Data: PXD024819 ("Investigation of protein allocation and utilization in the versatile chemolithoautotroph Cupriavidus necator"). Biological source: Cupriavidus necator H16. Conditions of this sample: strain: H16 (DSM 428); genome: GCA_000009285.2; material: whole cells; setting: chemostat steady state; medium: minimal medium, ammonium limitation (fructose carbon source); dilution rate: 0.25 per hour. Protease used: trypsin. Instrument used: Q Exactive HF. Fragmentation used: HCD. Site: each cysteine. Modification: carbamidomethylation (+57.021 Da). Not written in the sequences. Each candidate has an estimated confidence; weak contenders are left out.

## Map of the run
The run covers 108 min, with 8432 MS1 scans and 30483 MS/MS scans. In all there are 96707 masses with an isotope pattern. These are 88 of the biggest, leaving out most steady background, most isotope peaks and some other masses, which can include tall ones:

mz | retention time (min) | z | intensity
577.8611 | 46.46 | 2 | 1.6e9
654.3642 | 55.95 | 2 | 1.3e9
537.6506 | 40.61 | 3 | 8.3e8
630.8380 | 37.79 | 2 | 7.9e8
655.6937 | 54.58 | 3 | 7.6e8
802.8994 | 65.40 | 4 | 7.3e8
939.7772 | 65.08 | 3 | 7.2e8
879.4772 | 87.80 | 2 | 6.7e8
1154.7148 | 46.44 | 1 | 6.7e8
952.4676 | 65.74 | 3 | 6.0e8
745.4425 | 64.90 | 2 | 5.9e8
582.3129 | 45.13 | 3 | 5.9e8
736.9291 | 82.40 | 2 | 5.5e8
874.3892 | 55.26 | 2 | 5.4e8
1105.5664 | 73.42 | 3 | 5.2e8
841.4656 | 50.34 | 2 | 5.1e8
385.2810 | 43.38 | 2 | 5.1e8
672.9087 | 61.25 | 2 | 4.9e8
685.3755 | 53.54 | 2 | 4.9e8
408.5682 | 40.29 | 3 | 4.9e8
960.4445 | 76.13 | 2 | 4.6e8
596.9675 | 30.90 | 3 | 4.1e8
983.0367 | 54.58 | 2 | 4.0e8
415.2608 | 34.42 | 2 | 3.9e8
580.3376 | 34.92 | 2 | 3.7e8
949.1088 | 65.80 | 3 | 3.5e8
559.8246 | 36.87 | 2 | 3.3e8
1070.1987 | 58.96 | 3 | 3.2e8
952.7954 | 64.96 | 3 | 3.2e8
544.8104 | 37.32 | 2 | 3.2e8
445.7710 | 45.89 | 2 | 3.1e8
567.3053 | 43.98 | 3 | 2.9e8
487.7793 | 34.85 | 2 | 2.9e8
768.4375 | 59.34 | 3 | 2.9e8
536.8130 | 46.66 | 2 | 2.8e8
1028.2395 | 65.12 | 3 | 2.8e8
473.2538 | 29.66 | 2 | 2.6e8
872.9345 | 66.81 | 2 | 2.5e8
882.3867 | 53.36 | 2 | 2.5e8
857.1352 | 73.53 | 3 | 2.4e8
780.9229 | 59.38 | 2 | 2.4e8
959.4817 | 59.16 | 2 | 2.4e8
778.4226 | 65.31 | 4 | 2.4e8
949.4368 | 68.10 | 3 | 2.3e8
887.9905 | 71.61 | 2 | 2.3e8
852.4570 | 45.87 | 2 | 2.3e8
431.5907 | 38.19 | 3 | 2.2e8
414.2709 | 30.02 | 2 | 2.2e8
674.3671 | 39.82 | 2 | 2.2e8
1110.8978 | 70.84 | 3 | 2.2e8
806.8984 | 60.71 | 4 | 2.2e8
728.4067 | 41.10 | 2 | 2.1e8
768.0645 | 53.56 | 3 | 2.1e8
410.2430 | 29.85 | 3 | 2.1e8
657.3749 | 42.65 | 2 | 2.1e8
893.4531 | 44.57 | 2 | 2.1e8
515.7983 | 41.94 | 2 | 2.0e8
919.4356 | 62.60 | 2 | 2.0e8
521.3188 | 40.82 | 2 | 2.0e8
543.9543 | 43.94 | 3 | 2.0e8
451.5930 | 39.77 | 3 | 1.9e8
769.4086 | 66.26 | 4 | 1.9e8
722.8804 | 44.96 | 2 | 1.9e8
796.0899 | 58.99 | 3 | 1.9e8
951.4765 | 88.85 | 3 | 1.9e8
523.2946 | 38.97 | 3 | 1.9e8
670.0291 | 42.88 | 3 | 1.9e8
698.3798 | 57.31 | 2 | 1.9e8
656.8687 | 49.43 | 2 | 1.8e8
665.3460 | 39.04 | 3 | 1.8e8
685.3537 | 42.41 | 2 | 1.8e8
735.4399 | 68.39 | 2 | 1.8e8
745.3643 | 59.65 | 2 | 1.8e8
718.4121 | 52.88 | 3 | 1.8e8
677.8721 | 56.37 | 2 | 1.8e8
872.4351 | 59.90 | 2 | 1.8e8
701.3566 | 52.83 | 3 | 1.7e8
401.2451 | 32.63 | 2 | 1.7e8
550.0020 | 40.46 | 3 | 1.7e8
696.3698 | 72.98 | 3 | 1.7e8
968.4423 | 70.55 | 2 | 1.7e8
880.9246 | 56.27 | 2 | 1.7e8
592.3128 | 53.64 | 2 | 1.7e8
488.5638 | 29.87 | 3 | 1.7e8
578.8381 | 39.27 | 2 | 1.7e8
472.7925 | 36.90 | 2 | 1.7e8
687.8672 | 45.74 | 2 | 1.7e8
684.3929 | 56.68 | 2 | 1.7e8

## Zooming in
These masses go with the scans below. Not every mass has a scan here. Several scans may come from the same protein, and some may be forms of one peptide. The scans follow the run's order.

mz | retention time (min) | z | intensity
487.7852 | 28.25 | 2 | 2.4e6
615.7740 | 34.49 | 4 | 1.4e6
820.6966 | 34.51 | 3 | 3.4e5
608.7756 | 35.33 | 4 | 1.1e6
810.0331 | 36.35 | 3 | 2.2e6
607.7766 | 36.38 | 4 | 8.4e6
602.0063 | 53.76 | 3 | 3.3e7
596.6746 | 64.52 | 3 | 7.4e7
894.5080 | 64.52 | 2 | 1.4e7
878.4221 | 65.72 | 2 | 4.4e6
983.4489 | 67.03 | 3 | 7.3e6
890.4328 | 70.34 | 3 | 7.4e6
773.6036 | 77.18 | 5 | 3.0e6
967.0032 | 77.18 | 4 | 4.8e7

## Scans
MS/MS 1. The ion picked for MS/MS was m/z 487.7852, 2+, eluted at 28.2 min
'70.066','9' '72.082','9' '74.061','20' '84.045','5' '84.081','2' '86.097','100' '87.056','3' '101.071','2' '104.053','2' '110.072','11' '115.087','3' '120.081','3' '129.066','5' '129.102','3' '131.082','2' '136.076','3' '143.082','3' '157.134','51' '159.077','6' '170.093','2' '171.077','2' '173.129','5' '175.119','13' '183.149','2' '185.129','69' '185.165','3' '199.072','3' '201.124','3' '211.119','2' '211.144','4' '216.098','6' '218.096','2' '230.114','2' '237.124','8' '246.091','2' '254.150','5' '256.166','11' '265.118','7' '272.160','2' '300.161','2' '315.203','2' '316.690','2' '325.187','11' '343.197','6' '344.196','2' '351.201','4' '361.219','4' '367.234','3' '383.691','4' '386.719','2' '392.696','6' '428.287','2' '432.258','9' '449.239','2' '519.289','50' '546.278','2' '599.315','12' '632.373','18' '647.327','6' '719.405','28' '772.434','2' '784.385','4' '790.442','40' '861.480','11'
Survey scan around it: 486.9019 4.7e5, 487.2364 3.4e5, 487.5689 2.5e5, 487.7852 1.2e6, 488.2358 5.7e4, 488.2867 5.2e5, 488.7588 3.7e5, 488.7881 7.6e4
Likeliest peptide: LAASISASVR, 99%
Source protein: Aspartate/glutamate racemase family protein (H16_A3561, Q0K5V1)
Fragment matches: 175.119 = y1 | 361.219 = y3 | 432.258 = y4 | 519.289 = y5 | 632.373 = y6 | 316.690 = y6^2 | 719.405 = y7 | 790.442 = y8 | 861.480 = y9 | 185.129 = b2 | 256.166 = b3 | 343.197 = b4 | 344.196 = y3-17 | 351.201 = y7-18^2 | 772.434 = y8-18 | 386.719 = y8-18^2 | 325.187 = b4-18 | 157.134 = a2 | 315.203 = a4 | 115.087 = AA-28 internal | 131.082 = AS-28 internal | 143.082 = AA internal | 159.077 = AS internal | 173.129 = SI-28 internal | 201.124 = SI internal | 230.114 = AAS internal | 254.150 = ASI-18 internal | 272.160 = ASI internal | 72.082 = imm(V) | 86.097 = imm(L/I)

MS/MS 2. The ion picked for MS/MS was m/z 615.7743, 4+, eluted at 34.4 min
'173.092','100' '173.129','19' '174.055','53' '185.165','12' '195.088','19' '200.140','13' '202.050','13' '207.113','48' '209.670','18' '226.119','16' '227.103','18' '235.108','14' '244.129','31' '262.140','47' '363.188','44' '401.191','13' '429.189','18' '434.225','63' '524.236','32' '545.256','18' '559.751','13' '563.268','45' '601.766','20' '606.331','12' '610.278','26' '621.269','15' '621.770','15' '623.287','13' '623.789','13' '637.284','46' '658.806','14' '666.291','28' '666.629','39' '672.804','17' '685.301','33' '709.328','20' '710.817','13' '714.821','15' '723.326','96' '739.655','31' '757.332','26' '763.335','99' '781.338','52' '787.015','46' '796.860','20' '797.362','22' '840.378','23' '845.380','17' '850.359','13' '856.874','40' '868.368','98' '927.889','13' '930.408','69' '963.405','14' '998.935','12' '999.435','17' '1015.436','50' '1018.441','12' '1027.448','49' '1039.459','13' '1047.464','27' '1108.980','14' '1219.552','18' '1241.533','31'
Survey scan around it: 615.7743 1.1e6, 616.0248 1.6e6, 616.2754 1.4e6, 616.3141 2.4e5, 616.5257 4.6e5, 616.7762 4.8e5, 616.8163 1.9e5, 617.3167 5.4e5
Likeliest peptide: TAAYGHFGREEPEFSW[Dioxidation]EATDK, 90%
Source protein: S-adenosylmethionine synthase (metK, Q0KF39)
Fragment matches: 262.140 = y2 | 363.188 = y3 | 434.225 = y4 | 563.268 = y5 | 781.338 = y6 | 868.368 = y7 | 1015.436 = y8 | 1241.533 = y10 | 621.269 = y10^2 | 856.874 = y14^2 | 930.408 = y15^2 | 998.935 = y16^2 | 666.291 = y16^3 | 1027.448 = y17^2 | 685.301 = y17^3 | 1108.980 = y18^2 | 739.655 = y18^3 | 763.335 = y19^3 | 787.015 = y20^3 | 173.092 = b2 | 244.129 = b3 | 1219.552 = b11 | 610.278 = b11^2 | 658.806 = b12^2 | 723.326 = b13^2 | 796.860 = b14^2 | 840.378 = b15^2 | 545.256 = y5-18 | 850.359 = y7-18 | 1018.441 = y17-18^2 | 226.119 = b3-18 | 601.766 = b11-17^2 | 195.088 = GH internal | 207.113 = AY-28 internal | 227.103 = EP internal | 235.108 = AY internal | 429.189 = AYGH internal | 621.770 = y10^2 13C | 666.629 = y16^3 13C | 797.362 = b14^2 13C | 999.435 = y16^2 13C

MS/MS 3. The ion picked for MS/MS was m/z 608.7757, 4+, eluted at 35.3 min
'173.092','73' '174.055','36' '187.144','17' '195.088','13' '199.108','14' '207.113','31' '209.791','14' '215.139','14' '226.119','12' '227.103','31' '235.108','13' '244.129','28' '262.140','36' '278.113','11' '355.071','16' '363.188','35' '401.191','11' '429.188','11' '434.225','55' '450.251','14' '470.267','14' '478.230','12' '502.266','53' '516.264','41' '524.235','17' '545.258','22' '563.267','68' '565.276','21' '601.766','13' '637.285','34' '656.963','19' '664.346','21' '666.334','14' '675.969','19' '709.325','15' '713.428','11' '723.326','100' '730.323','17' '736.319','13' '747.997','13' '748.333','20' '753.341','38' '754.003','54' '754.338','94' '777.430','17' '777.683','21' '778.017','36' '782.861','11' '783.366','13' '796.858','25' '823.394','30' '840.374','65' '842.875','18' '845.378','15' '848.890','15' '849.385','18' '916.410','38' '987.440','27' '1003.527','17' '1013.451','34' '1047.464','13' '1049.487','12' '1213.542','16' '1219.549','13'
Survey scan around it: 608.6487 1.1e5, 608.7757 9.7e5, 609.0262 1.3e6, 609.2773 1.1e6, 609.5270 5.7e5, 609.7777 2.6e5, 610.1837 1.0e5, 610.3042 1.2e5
Against scan 2, the neutral mass is about 27.99 Da lighter. Recurring here: scan 2's b3, b11, b13^2, b14^2, y2, y3, y4 and y5. Moved by the same mass, divided by the ion's charge: scan 2's y6 to 753.341, y7 to 840.374, y8 to 987.440, y10 to 1213.542, y14^2 to 842.875.
Likeliest peptide: TAAYGHFGREEPEFSW[Trp->Kynurenin]EATDK, 90%
Source protein: S-adenosylmethionine synthase (metK, Q0KF39)
Fragment matches: 262.140 = y2 | 363.188 = y3 | 434.225 = y4 | 563.267 = y5 | 753.341 = y6 | 840.374 = y7 | 987.440 = y8 | 1213.542 = y10 | 736.319 = y12^2 | 842.875 = y14^2 | 916.410 = y15^2 | 656.963 = y16^3 | 1013.451 = y17^2 | 675.969 = y17^3 | 730.323 = y18^3 | 754.003 = y19^3 | 777.683 = y20^3 | 173.092 = b2 | 244.129 = b3 | 1219.549 = b11 | 723.326 = b13^2 | 796.858 = b14^2 | 545.258 = y5-18 | 226.119 = b3-18 | 601.766 = b11-17^2 | 195.088 = GH internal | 199.108 = EP-28 internal | 207.113 = AY-28 internal | 227.103 = EP internal | 235.108 = AY internal | 278.113 = SW[Trp->Kynurenin] internal | 429.188 = AYGH internal | 754.338 = y19^3 13C | 778.017 = y20^3 13C

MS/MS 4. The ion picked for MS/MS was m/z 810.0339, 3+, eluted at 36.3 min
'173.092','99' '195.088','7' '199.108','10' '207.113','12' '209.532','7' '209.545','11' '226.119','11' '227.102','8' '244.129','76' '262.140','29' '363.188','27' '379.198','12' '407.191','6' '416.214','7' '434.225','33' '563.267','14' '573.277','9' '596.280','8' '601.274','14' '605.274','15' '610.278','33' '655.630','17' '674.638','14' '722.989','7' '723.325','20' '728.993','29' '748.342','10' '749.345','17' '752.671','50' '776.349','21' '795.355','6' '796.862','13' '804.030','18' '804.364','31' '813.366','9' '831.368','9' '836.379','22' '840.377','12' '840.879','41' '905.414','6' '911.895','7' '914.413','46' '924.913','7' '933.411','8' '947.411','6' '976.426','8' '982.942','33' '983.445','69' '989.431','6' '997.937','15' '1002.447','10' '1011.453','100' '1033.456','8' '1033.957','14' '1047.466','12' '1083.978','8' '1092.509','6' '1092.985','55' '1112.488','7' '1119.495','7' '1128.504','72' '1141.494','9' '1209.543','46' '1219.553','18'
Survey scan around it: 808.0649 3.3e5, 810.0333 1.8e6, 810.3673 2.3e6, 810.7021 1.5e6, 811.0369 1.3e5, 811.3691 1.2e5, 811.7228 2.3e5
Compared with scan 3, this peptide measures about 3.99 Da lighter. Shared peaks include scan 3's b3, b11, b13^2, b14^2, y2, y3, y4 and y5. Shifted by that mass, divided by the ion's charge: scan 3's y6 to 749.345, y7 to 836.379, y8 to 983.445, y10 to 1209.543, y14^2 to 840.879.
Likeliest peptide: TAAYGHFGREEPEFSWEATDK, 99%
Source protein: S-adenosylmethionine synthase (metK, Q0KF39)
Fragment matches: 262.140 = y2 | 363.188 = y3 | 434.225 = y4 | 563.267 = y5 | 749.345 = y6 | 836.379 = y7 | 983.445 = y8 | 1112.488 = y9 | 1209.543 = y10 | 605.274 = y10^2 | 840.879 = y14^2 | 914.413 = y15^2 | 982.942 = y16^2 | 1011.453 = y17^2 | 1092.985 = y18^2 | 728.993 = y18^3 | 1128.504 = y19^2 | 752.671 = y19^3 | 776.349 = y20^3 | 173.092 = b2 | 244.129 = b3 | 407.191 = b4 | 601.274 = b6 | 748.342 = b7 | 1219.553 = b11 | 610.278 = b11^2 | 723.325 = b13^2 | 796.862 = b14^2 | 840.377 = b15^2 | 933.411 = b16^2 | 997.937 = b17^2 | 1033.456 = b18^2 | 1083.978 = b19^2 | 1141.494 = b20^2 | 416.214 = y4-18 | 905.414 = y15-18^2 | 1002.447 = y17-18^2 | 1119.495 = y19-18^2 | 226.119 = b3-18 | 831.368 = b15-18^2 | 989.431 = b17-17^2 | 379.198 = a4 | 573.277 = a6 | 804.030 = precursor-18^3 | 804.364 = precursor-17^3 | 195.088 = GH internal | 199.108 = EP-28 internal | 227.102 = EP internal | 1033.957 = b18^2 13C

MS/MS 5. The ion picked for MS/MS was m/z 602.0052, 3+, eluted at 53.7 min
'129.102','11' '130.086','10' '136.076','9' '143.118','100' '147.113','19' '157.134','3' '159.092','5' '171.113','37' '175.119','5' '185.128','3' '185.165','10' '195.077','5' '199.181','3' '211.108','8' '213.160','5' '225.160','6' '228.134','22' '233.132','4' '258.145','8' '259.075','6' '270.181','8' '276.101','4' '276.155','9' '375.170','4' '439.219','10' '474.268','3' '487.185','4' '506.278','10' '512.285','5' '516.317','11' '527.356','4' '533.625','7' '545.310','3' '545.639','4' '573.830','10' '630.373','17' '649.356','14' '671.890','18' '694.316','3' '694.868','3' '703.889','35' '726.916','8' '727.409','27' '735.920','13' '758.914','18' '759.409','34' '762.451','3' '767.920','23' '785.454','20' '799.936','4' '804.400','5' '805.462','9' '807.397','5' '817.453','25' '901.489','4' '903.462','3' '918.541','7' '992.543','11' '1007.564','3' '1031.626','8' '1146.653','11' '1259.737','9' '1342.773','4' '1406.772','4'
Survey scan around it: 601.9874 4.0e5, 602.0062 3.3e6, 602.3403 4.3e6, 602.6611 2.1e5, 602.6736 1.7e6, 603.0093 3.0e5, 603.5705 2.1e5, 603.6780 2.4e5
Likeliest peptide: GIVQM[Oxidation]LDLLRPIYEK, 99%
Source protein: S-adenosylmethionine synthase (metK, Q0KF39)
Fragment matches: 147.113 = y1 | 276.155 = y2 | 439.219 = y3 | 649.356 = y5 | 805.462 = y6 | 918.541 = y7 | 1031.626 = y8 | 516.317 = y8^2 | 1146.653 = y9 | 573.830 = y9^2 | 1259.737 = y10 | 630.373 = y10^2 | 1406.772 = y11 | 703.889 = y11^2 | 767.920 = y12^2 | 512.285 = y12^3 | 817.453 = y13^2 | 171.113 = b2 | 270.181 = b3 | 129.102 = y1-18 | 130.086 = y1-17 | 258.145 = y2-18 | 211.108 = y3-18^2 | 1342.773 = y11-64 | 671.890 = y11-64^2 | 735.920 = y12-64^2 | 758.914 = y12-18^2 | 759.409 = y12-17^2 | 785.454 = y13-64^2 | 143.118 = a2 | 185.165 = IV-28 internal | 213.160 = IV internal | 228.134 = VQ internal | 276.101 = QM[Oxidation] internal | 375.170 = VQM[Oxidation] internal | 136.076 = imm(Y)

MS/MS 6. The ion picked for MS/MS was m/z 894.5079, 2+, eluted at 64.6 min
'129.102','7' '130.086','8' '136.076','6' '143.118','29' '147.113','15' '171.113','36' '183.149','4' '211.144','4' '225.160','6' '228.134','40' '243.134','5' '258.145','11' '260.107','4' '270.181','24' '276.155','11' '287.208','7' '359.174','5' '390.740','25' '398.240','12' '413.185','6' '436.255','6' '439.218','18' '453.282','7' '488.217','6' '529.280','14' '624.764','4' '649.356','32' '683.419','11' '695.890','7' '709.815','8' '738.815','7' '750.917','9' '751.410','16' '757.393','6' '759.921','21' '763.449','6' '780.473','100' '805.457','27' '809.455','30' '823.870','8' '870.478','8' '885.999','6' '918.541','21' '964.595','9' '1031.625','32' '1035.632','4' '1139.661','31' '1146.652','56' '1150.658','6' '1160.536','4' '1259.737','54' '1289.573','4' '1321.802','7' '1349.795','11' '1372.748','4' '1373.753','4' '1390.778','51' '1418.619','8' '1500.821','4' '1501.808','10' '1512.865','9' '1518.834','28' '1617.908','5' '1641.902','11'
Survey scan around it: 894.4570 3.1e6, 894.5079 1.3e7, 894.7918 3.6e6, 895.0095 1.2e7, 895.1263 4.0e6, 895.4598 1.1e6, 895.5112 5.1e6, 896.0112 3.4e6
Relative to scan 5, this peptide measures about 15.99 Da lighter. Recurring here: scan 5's y2, y3, y5, y6, y7, y8, y9 and y10. Shifted by that mass, divided by the ion's charge: scan 5's y11 to 1390.778, y11^2 to 695.890, y12^2 to 759.921, y13^2 to 809.455.
Likeliest peptide: GIVQMLDLLRPIYEK, 99%
Source protein: S-adenosylmethionine synthase (metK, Q0KF39)
Fragment matches: 147.113 = y1 | 276.155 = y2 | 439.218 = y3 | 649.356 = y5 | 805.457 = y6 | 918.541 = y7 | 1031.625 = y8 | 1146.652 = y9 | 1259.737 = y10 | 1390.778 = y11 | 695.890 = y11^2 | 1518.834 = y12 | 759.921 = y12^2 | 1617.908 = y13 | 809.455 = y13^2 | 171.113 = b2 | 270.181 = b3 | 398.240 = b4 | 529.280 = b5 | 757.393 = b7 | 870.478 = b8 | 1139.661 = b10 | 1349.795 = b12 | 1512.865 = b13 | 1641.902 = b14 | 129.102 = y1-18 | 130.086 = y1-17 | 258.145 = y2-18 | 1373.753 = y11-17 | 1500.821 = y12-18 | 1501.808 = y12-17 | 750.917 = y12-18^2 | 751.410 = y12-17^2 | 143.118 = a2 | 1321.802 = a12 | 885.999 = precursor-17^2 | 183.149 = PI-28 internal | 211.144 = PI internal | 228.134 = VQ internal | 260.107 = QM internal | 359.174 = VQM internal | 488.217 = QMLD internal | 136.076 = imm(Y)

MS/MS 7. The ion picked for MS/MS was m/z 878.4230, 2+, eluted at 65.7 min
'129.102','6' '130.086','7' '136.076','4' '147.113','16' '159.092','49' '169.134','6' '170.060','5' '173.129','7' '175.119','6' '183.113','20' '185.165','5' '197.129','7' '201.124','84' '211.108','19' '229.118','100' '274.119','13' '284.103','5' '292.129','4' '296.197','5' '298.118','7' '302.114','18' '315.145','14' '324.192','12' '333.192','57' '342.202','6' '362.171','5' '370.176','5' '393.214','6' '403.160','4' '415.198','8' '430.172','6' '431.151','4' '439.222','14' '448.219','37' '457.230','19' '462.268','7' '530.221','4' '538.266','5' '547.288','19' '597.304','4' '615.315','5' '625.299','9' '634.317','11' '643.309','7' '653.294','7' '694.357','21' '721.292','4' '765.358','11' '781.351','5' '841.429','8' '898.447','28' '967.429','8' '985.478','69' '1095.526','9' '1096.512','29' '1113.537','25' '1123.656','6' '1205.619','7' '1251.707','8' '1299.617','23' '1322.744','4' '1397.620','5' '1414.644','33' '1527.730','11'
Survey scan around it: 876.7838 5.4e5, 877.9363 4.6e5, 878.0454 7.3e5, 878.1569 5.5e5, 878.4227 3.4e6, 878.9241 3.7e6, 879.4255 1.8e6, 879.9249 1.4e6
Likeliest peptide: EVIDWQSGFFVDWK, 99%
Source protein: DUF6630 domain-containing protein (H16_B2468, Q0JYC4)
Fragment matches: 147.113 = y1 | 333.192 = y2 | 448.219 = y3 | 547.288 = y4 | 694.357 = y5 | 841.429 = y6 | 898.447 = y7 | 985.478 = y8 | 1113.537 = y9 | 1299.617 = y10 | 1414.644 = y11 | 1527.730 = y12 | 229.118 = b2 | 342.202 = b3 | 457.230 = b4 | 643.309 = b5 | 129.102 = y1-18 | 130.086 = y1-17 | 1095.526 = y9-18 | 1096.512 = y9-17 | 1397.620 = y11-17 | 211.108 = b2-18 | 324.192 = b3-18 | 439.222 = b4-18 | 625.299 = b5-18 | 201.124 = a2 | 615.315 = a5 | 274.119 = DW-28 internal | 292.129 = SGF internal | 302.114 = DW internal | 315.145 = WQ internal | 362.171 = FVD internal | 415.198 = IDW internal | 430.172 = DWQ internal | 159.092 = imm(W)

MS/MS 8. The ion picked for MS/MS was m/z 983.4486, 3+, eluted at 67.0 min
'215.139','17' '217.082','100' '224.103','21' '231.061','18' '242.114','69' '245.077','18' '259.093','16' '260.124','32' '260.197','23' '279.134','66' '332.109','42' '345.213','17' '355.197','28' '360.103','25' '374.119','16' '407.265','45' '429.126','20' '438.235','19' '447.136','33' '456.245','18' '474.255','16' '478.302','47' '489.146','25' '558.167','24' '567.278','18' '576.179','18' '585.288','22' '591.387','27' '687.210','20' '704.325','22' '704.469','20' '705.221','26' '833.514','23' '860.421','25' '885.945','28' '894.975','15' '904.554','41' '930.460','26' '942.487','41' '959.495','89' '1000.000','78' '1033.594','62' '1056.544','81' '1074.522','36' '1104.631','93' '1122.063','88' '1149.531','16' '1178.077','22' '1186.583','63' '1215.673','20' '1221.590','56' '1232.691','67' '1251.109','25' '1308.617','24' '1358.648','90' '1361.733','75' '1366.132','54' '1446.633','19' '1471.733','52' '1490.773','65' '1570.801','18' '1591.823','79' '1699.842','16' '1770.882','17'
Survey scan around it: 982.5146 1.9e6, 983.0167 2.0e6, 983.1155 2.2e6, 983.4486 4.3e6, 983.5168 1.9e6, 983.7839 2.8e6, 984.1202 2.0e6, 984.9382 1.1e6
Likeliest peptide: SEDDEEMLDLAEVLHFDVRPAEQPY isolated at M+1, 99%
Source protein: DUF6630 domain-containing protein (H16_B2468, Q0JYC4)
Fragment matches: 279.134 = y2 | 704.325 = y6 | 860.421 = y7 | 959.495 = y8 | 1074.522 = y9 | 1221.590 = y10 | 1358.648 = y11 | 1471.733 = y12 | 1570.801 = y13 | 1699.842 = y14 | 1770.882 = y15 | 885.945 = y15^2 | 942.487 = y16^2 | 1000.000 = y17^2 | 1056.544 = y18^2 | 1122.063 = y19^2 | 1186.583 = y20^2 | 1251.109 = y21^2 | 1308.617 = y22^2 | 1366.132 = y23^2 | 217.082 = b2 | 332.109 = b3 | 447.136 = b4 | 576.179 = b5 | 705.221 = b6 | 1178.077 = y20-17^2 | 429.126 = b4-18 | 558.167 = b5-18 | 687.210 = b6-18 | 231.061 = DD internal | 245.077 = ED internal | 259.093 = EE internal | 360.103 = EDD internal | 374.119 = DEE internal | 489.146 = EDDE internal

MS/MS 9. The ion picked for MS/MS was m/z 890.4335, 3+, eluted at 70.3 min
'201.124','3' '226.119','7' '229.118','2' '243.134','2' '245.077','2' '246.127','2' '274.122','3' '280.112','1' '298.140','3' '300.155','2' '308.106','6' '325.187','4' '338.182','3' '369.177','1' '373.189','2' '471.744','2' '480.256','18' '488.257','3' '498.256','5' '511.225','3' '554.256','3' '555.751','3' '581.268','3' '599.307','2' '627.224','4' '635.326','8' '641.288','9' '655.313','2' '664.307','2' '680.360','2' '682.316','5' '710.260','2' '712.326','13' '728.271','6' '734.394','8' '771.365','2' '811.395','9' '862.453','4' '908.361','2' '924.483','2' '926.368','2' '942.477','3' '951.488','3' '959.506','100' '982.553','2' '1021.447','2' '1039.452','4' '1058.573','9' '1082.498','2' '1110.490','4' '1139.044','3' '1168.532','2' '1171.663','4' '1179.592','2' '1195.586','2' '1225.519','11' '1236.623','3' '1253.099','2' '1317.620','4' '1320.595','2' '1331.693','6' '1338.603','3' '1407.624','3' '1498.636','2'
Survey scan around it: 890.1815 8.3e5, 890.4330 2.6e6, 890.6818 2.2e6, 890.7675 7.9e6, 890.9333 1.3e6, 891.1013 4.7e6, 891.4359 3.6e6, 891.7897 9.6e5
Likeliest peptide: FCFGDTPTLADICLVPQVFNAQR, 99%
Source protein: Maleylacetoacetate isomerase (maiA, Q0KEQ8)
Fragment matches: 488.257 = y4 | 635.326 = y5 | 734.394 = y6 | 862.453 = y7 | 959.506 = y8 | 480.256 = y8^2 | 1058.573 = y9 | 1171.663 = y10 | 1331.693 = y11 | 308.106 = b2 | 627.224 = b5 | 728.271 = b6 | 926.368 = b8 | 1039.452 = b9 | 1110.490 = b10 | 1225.519 = b11 | 1338.603 = b12 | 1498.636 = b13 | 942.477 = y8-17 | 471.744 = y8-17^2 | 1253.099 = y22-17^2 | 710.260 = b6-18 | 908.361 = b8-18 | 1021.447 = b9-18 | 1320.595 = b12-18 | 280.112 = a2 | 1082.498 = a10 | 201.124 = DI-28 internal | 226.119 = PQ internal | 229.118 = DI internal | 246.127 = IC-28 internal | 274.122 = IC internal | 300.155 = TPT internal | 325.187 = VPQ internal | 373.189 = CLV internal | 498.256 = PTLAD internal

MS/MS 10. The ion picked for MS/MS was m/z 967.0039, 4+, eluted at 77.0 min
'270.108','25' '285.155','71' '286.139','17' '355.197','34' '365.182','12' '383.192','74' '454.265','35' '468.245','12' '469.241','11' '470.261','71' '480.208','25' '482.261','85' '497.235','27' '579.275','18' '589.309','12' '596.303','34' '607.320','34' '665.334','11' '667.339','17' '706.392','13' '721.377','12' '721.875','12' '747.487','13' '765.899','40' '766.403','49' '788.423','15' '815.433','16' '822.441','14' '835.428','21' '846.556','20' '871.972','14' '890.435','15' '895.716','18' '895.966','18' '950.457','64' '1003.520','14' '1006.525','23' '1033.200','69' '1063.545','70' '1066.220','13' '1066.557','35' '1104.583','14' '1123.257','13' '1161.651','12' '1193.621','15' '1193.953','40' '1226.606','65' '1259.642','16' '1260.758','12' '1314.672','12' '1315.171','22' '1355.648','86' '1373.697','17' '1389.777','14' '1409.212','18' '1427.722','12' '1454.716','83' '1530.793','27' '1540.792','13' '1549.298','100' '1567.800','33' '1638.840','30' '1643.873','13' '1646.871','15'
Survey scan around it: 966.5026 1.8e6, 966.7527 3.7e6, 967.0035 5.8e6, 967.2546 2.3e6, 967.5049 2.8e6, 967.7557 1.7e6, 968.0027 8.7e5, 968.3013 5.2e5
Likeliest peptide: AVNPDGLVPALADGEHVLQQSLAIVEYLDEVHPEPK isolated at M+2, 90%
Source protein: Maleylacetoacetate isomerase (maiA, Q0KEQ8)
Fragment matches: 470.261 = y4 | 607.320 = y5 | 706.392 = y6 | 835.428 = y7 | 950.457 = y8 | 1063.545 = y9 | 1226.606 = y10 | 1355.648 = y11 | 1454.716 = y12 | 1567.800 = y13 | 1638.840 = y14 | 1104.583 = y19^2 | 815.433 = y21^3 | 1549.298 = y28^2 | 1033.200 = y28^3 | 1066.220 = y29^3 | 1193.621 = y33^3 | 285.155 = b3 | 497.235 = b5 | 667.339 = b7 | 766.403 = b8 | 355.197 = y3-18 | 589.309 = y5-18 | 1540.792 = y28-17^2 | 1646.871 = y30-17^2 | 365.182 = b4-17 | 480.208 = b5-17 | 469.241 = a5 | 270.108 = PDG internal | 286.139 = DGL internal | 383.192 = PDGL internal | 468.245 = PALAD internal | 482.261 = PDGLV internal | 1066.557 = y29^3 13C | 1193.953 = y33^3 13C

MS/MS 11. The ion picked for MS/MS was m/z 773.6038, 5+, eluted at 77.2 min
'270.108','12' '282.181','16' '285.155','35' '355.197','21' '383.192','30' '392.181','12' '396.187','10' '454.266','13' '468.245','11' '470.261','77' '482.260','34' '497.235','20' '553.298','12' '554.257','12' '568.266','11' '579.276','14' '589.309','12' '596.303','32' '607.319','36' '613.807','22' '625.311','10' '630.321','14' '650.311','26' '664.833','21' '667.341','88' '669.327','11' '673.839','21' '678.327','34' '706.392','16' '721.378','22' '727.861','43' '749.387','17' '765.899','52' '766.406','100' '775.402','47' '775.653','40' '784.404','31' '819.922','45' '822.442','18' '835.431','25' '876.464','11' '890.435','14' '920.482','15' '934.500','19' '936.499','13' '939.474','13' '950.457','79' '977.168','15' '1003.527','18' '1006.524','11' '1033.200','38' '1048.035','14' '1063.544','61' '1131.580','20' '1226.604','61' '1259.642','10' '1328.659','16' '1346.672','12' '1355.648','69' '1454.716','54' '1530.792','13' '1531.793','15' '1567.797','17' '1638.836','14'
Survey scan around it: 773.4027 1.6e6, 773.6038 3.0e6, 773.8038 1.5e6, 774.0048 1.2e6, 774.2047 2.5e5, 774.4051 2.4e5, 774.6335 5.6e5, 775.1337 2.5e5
Likeliest peptide: AVNPDGLVPALADGEHVLQQSLAIVEYLDEVHPEPK isolated at M+1, 99%
Source protein: Maleylacetoacetate isomerase (maiA, Q0KEQ8)
Fragment matches: 470.261 = y4 | 607.319 = y5 | 706.392 = y6 | 835.431 = y7 | 950.457 = y8 | 1063.544 = y9 | 1226.604 = y10 | 613.807 = y10^2 | 1355.648 = y11 | 678.327 = y11^2 | 1454.716 = y12 | 727.861 = y12^2 | 1567.797 = y13 | 784.404 = y13^2 | 1638.836 = y14 | 819.922 = y14^2 | 876.464 = y15^2 | 1048.035 = y18^2 | 939.474 = y25^3 | 977.168 = y26^3 | 1033.200 = y28^3 | 285.155 = b3 | 497.235 = b5 | 554.257 = b6 | 667.341 = b7 | 766.406 = b8 | 934.500 = b10 | 355.197 = y3-18 | 589.309 = y5-18 | 669.327 = y11-18^2 | 775.402 = y13-18^2 | 650.311 = b7-17 | 749.387 = b8-17 | 270.108 = PDG internal | 282.181 = PAL internal | 383.192 = PDGL internal | 392.181 = VEY internal | 468.245 = PALAD internal | 482.260 = PDGLV internal

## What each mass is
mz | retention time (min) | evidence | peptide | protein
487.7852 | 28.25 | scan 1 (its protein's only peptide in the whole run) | LAASISASVR | Aspartate/glutamate racemase family protein (Q0K5V1) (rests on one peptide)
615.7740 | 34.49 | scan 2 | TAAYGHFGREEPEFSW[Dioxidation]EATDK | metK
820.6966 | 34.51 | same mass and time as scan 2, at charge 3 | TAAYGHFGREEPEFSW[Dioxidation]EATDK | metK
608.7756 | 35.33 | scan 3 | TAAYGHFGREEPEFSW[Trp->Kynurenin]EATDK | metK
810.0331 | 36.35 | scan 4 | TAAYGHFGREEPEFSWEATDK | metK
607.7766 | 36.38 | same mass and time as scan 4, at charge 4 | TAAYGHFGREEPEFSWEATDK | metK
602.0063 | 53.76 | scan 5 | GIVQM[Oxidation]LDLLRPIYEK | metK
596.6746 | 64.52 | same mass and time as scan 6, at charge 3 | GIVQMLDLLRPIYEK | metK
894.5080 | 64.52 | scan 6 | GIVQMLDLLRPIYEK | metK
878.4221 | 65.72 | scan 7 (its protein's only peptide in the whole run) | EVIDWQSGFFVDWK | DUF6630 domain-containing protein (Q0JYC4) (rests on one peptide)
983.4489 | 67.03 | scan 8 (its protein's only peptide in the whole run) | SEDDEEMLDLAEVLHFDVRPAEQPY isolated at M+1 | DUF6630 domain-containing protein (Q0JYC4) (rests on one peptide)
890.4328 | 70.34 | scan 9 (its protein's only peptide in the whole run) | FCFGDTPTLADICLVPQVFNAQR | maiA (rests on one peptide)
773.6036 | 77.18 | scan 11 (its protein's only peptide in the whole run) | AVNPDGLVPALADGEHVLQQSLAIVEYLDEVHPEPK isolated at M+1 | maiA (rests on one peptide)
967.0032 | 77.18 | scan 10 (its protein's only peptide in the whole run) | AVNPDGLVPALADGEHVLQQSLAIVEYLDEVHPEPK isolated at M+2 | maiA (rests on one peptide)

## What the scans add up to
- Scans 2, 3, 4, 5 and 6: 2 peptides of S-adenosylmethionine synthase (metK, Q0KF39). These scans cover residues 342-377 of its 387 residues.
- Scans 7 and 8: 2 peptides of DUF6630 domain-containing protein (H16_B2468, Q0JYC4). These scans cover residues 58-71 and 144-168 of its 168 residues.
- Scans 9, 10 and 11: 2 peptides of Maleylacetoacetate isomerase (maiA, Q0KEQ8). These scans cover residues 48-83 and 157-179 of its 215 residues.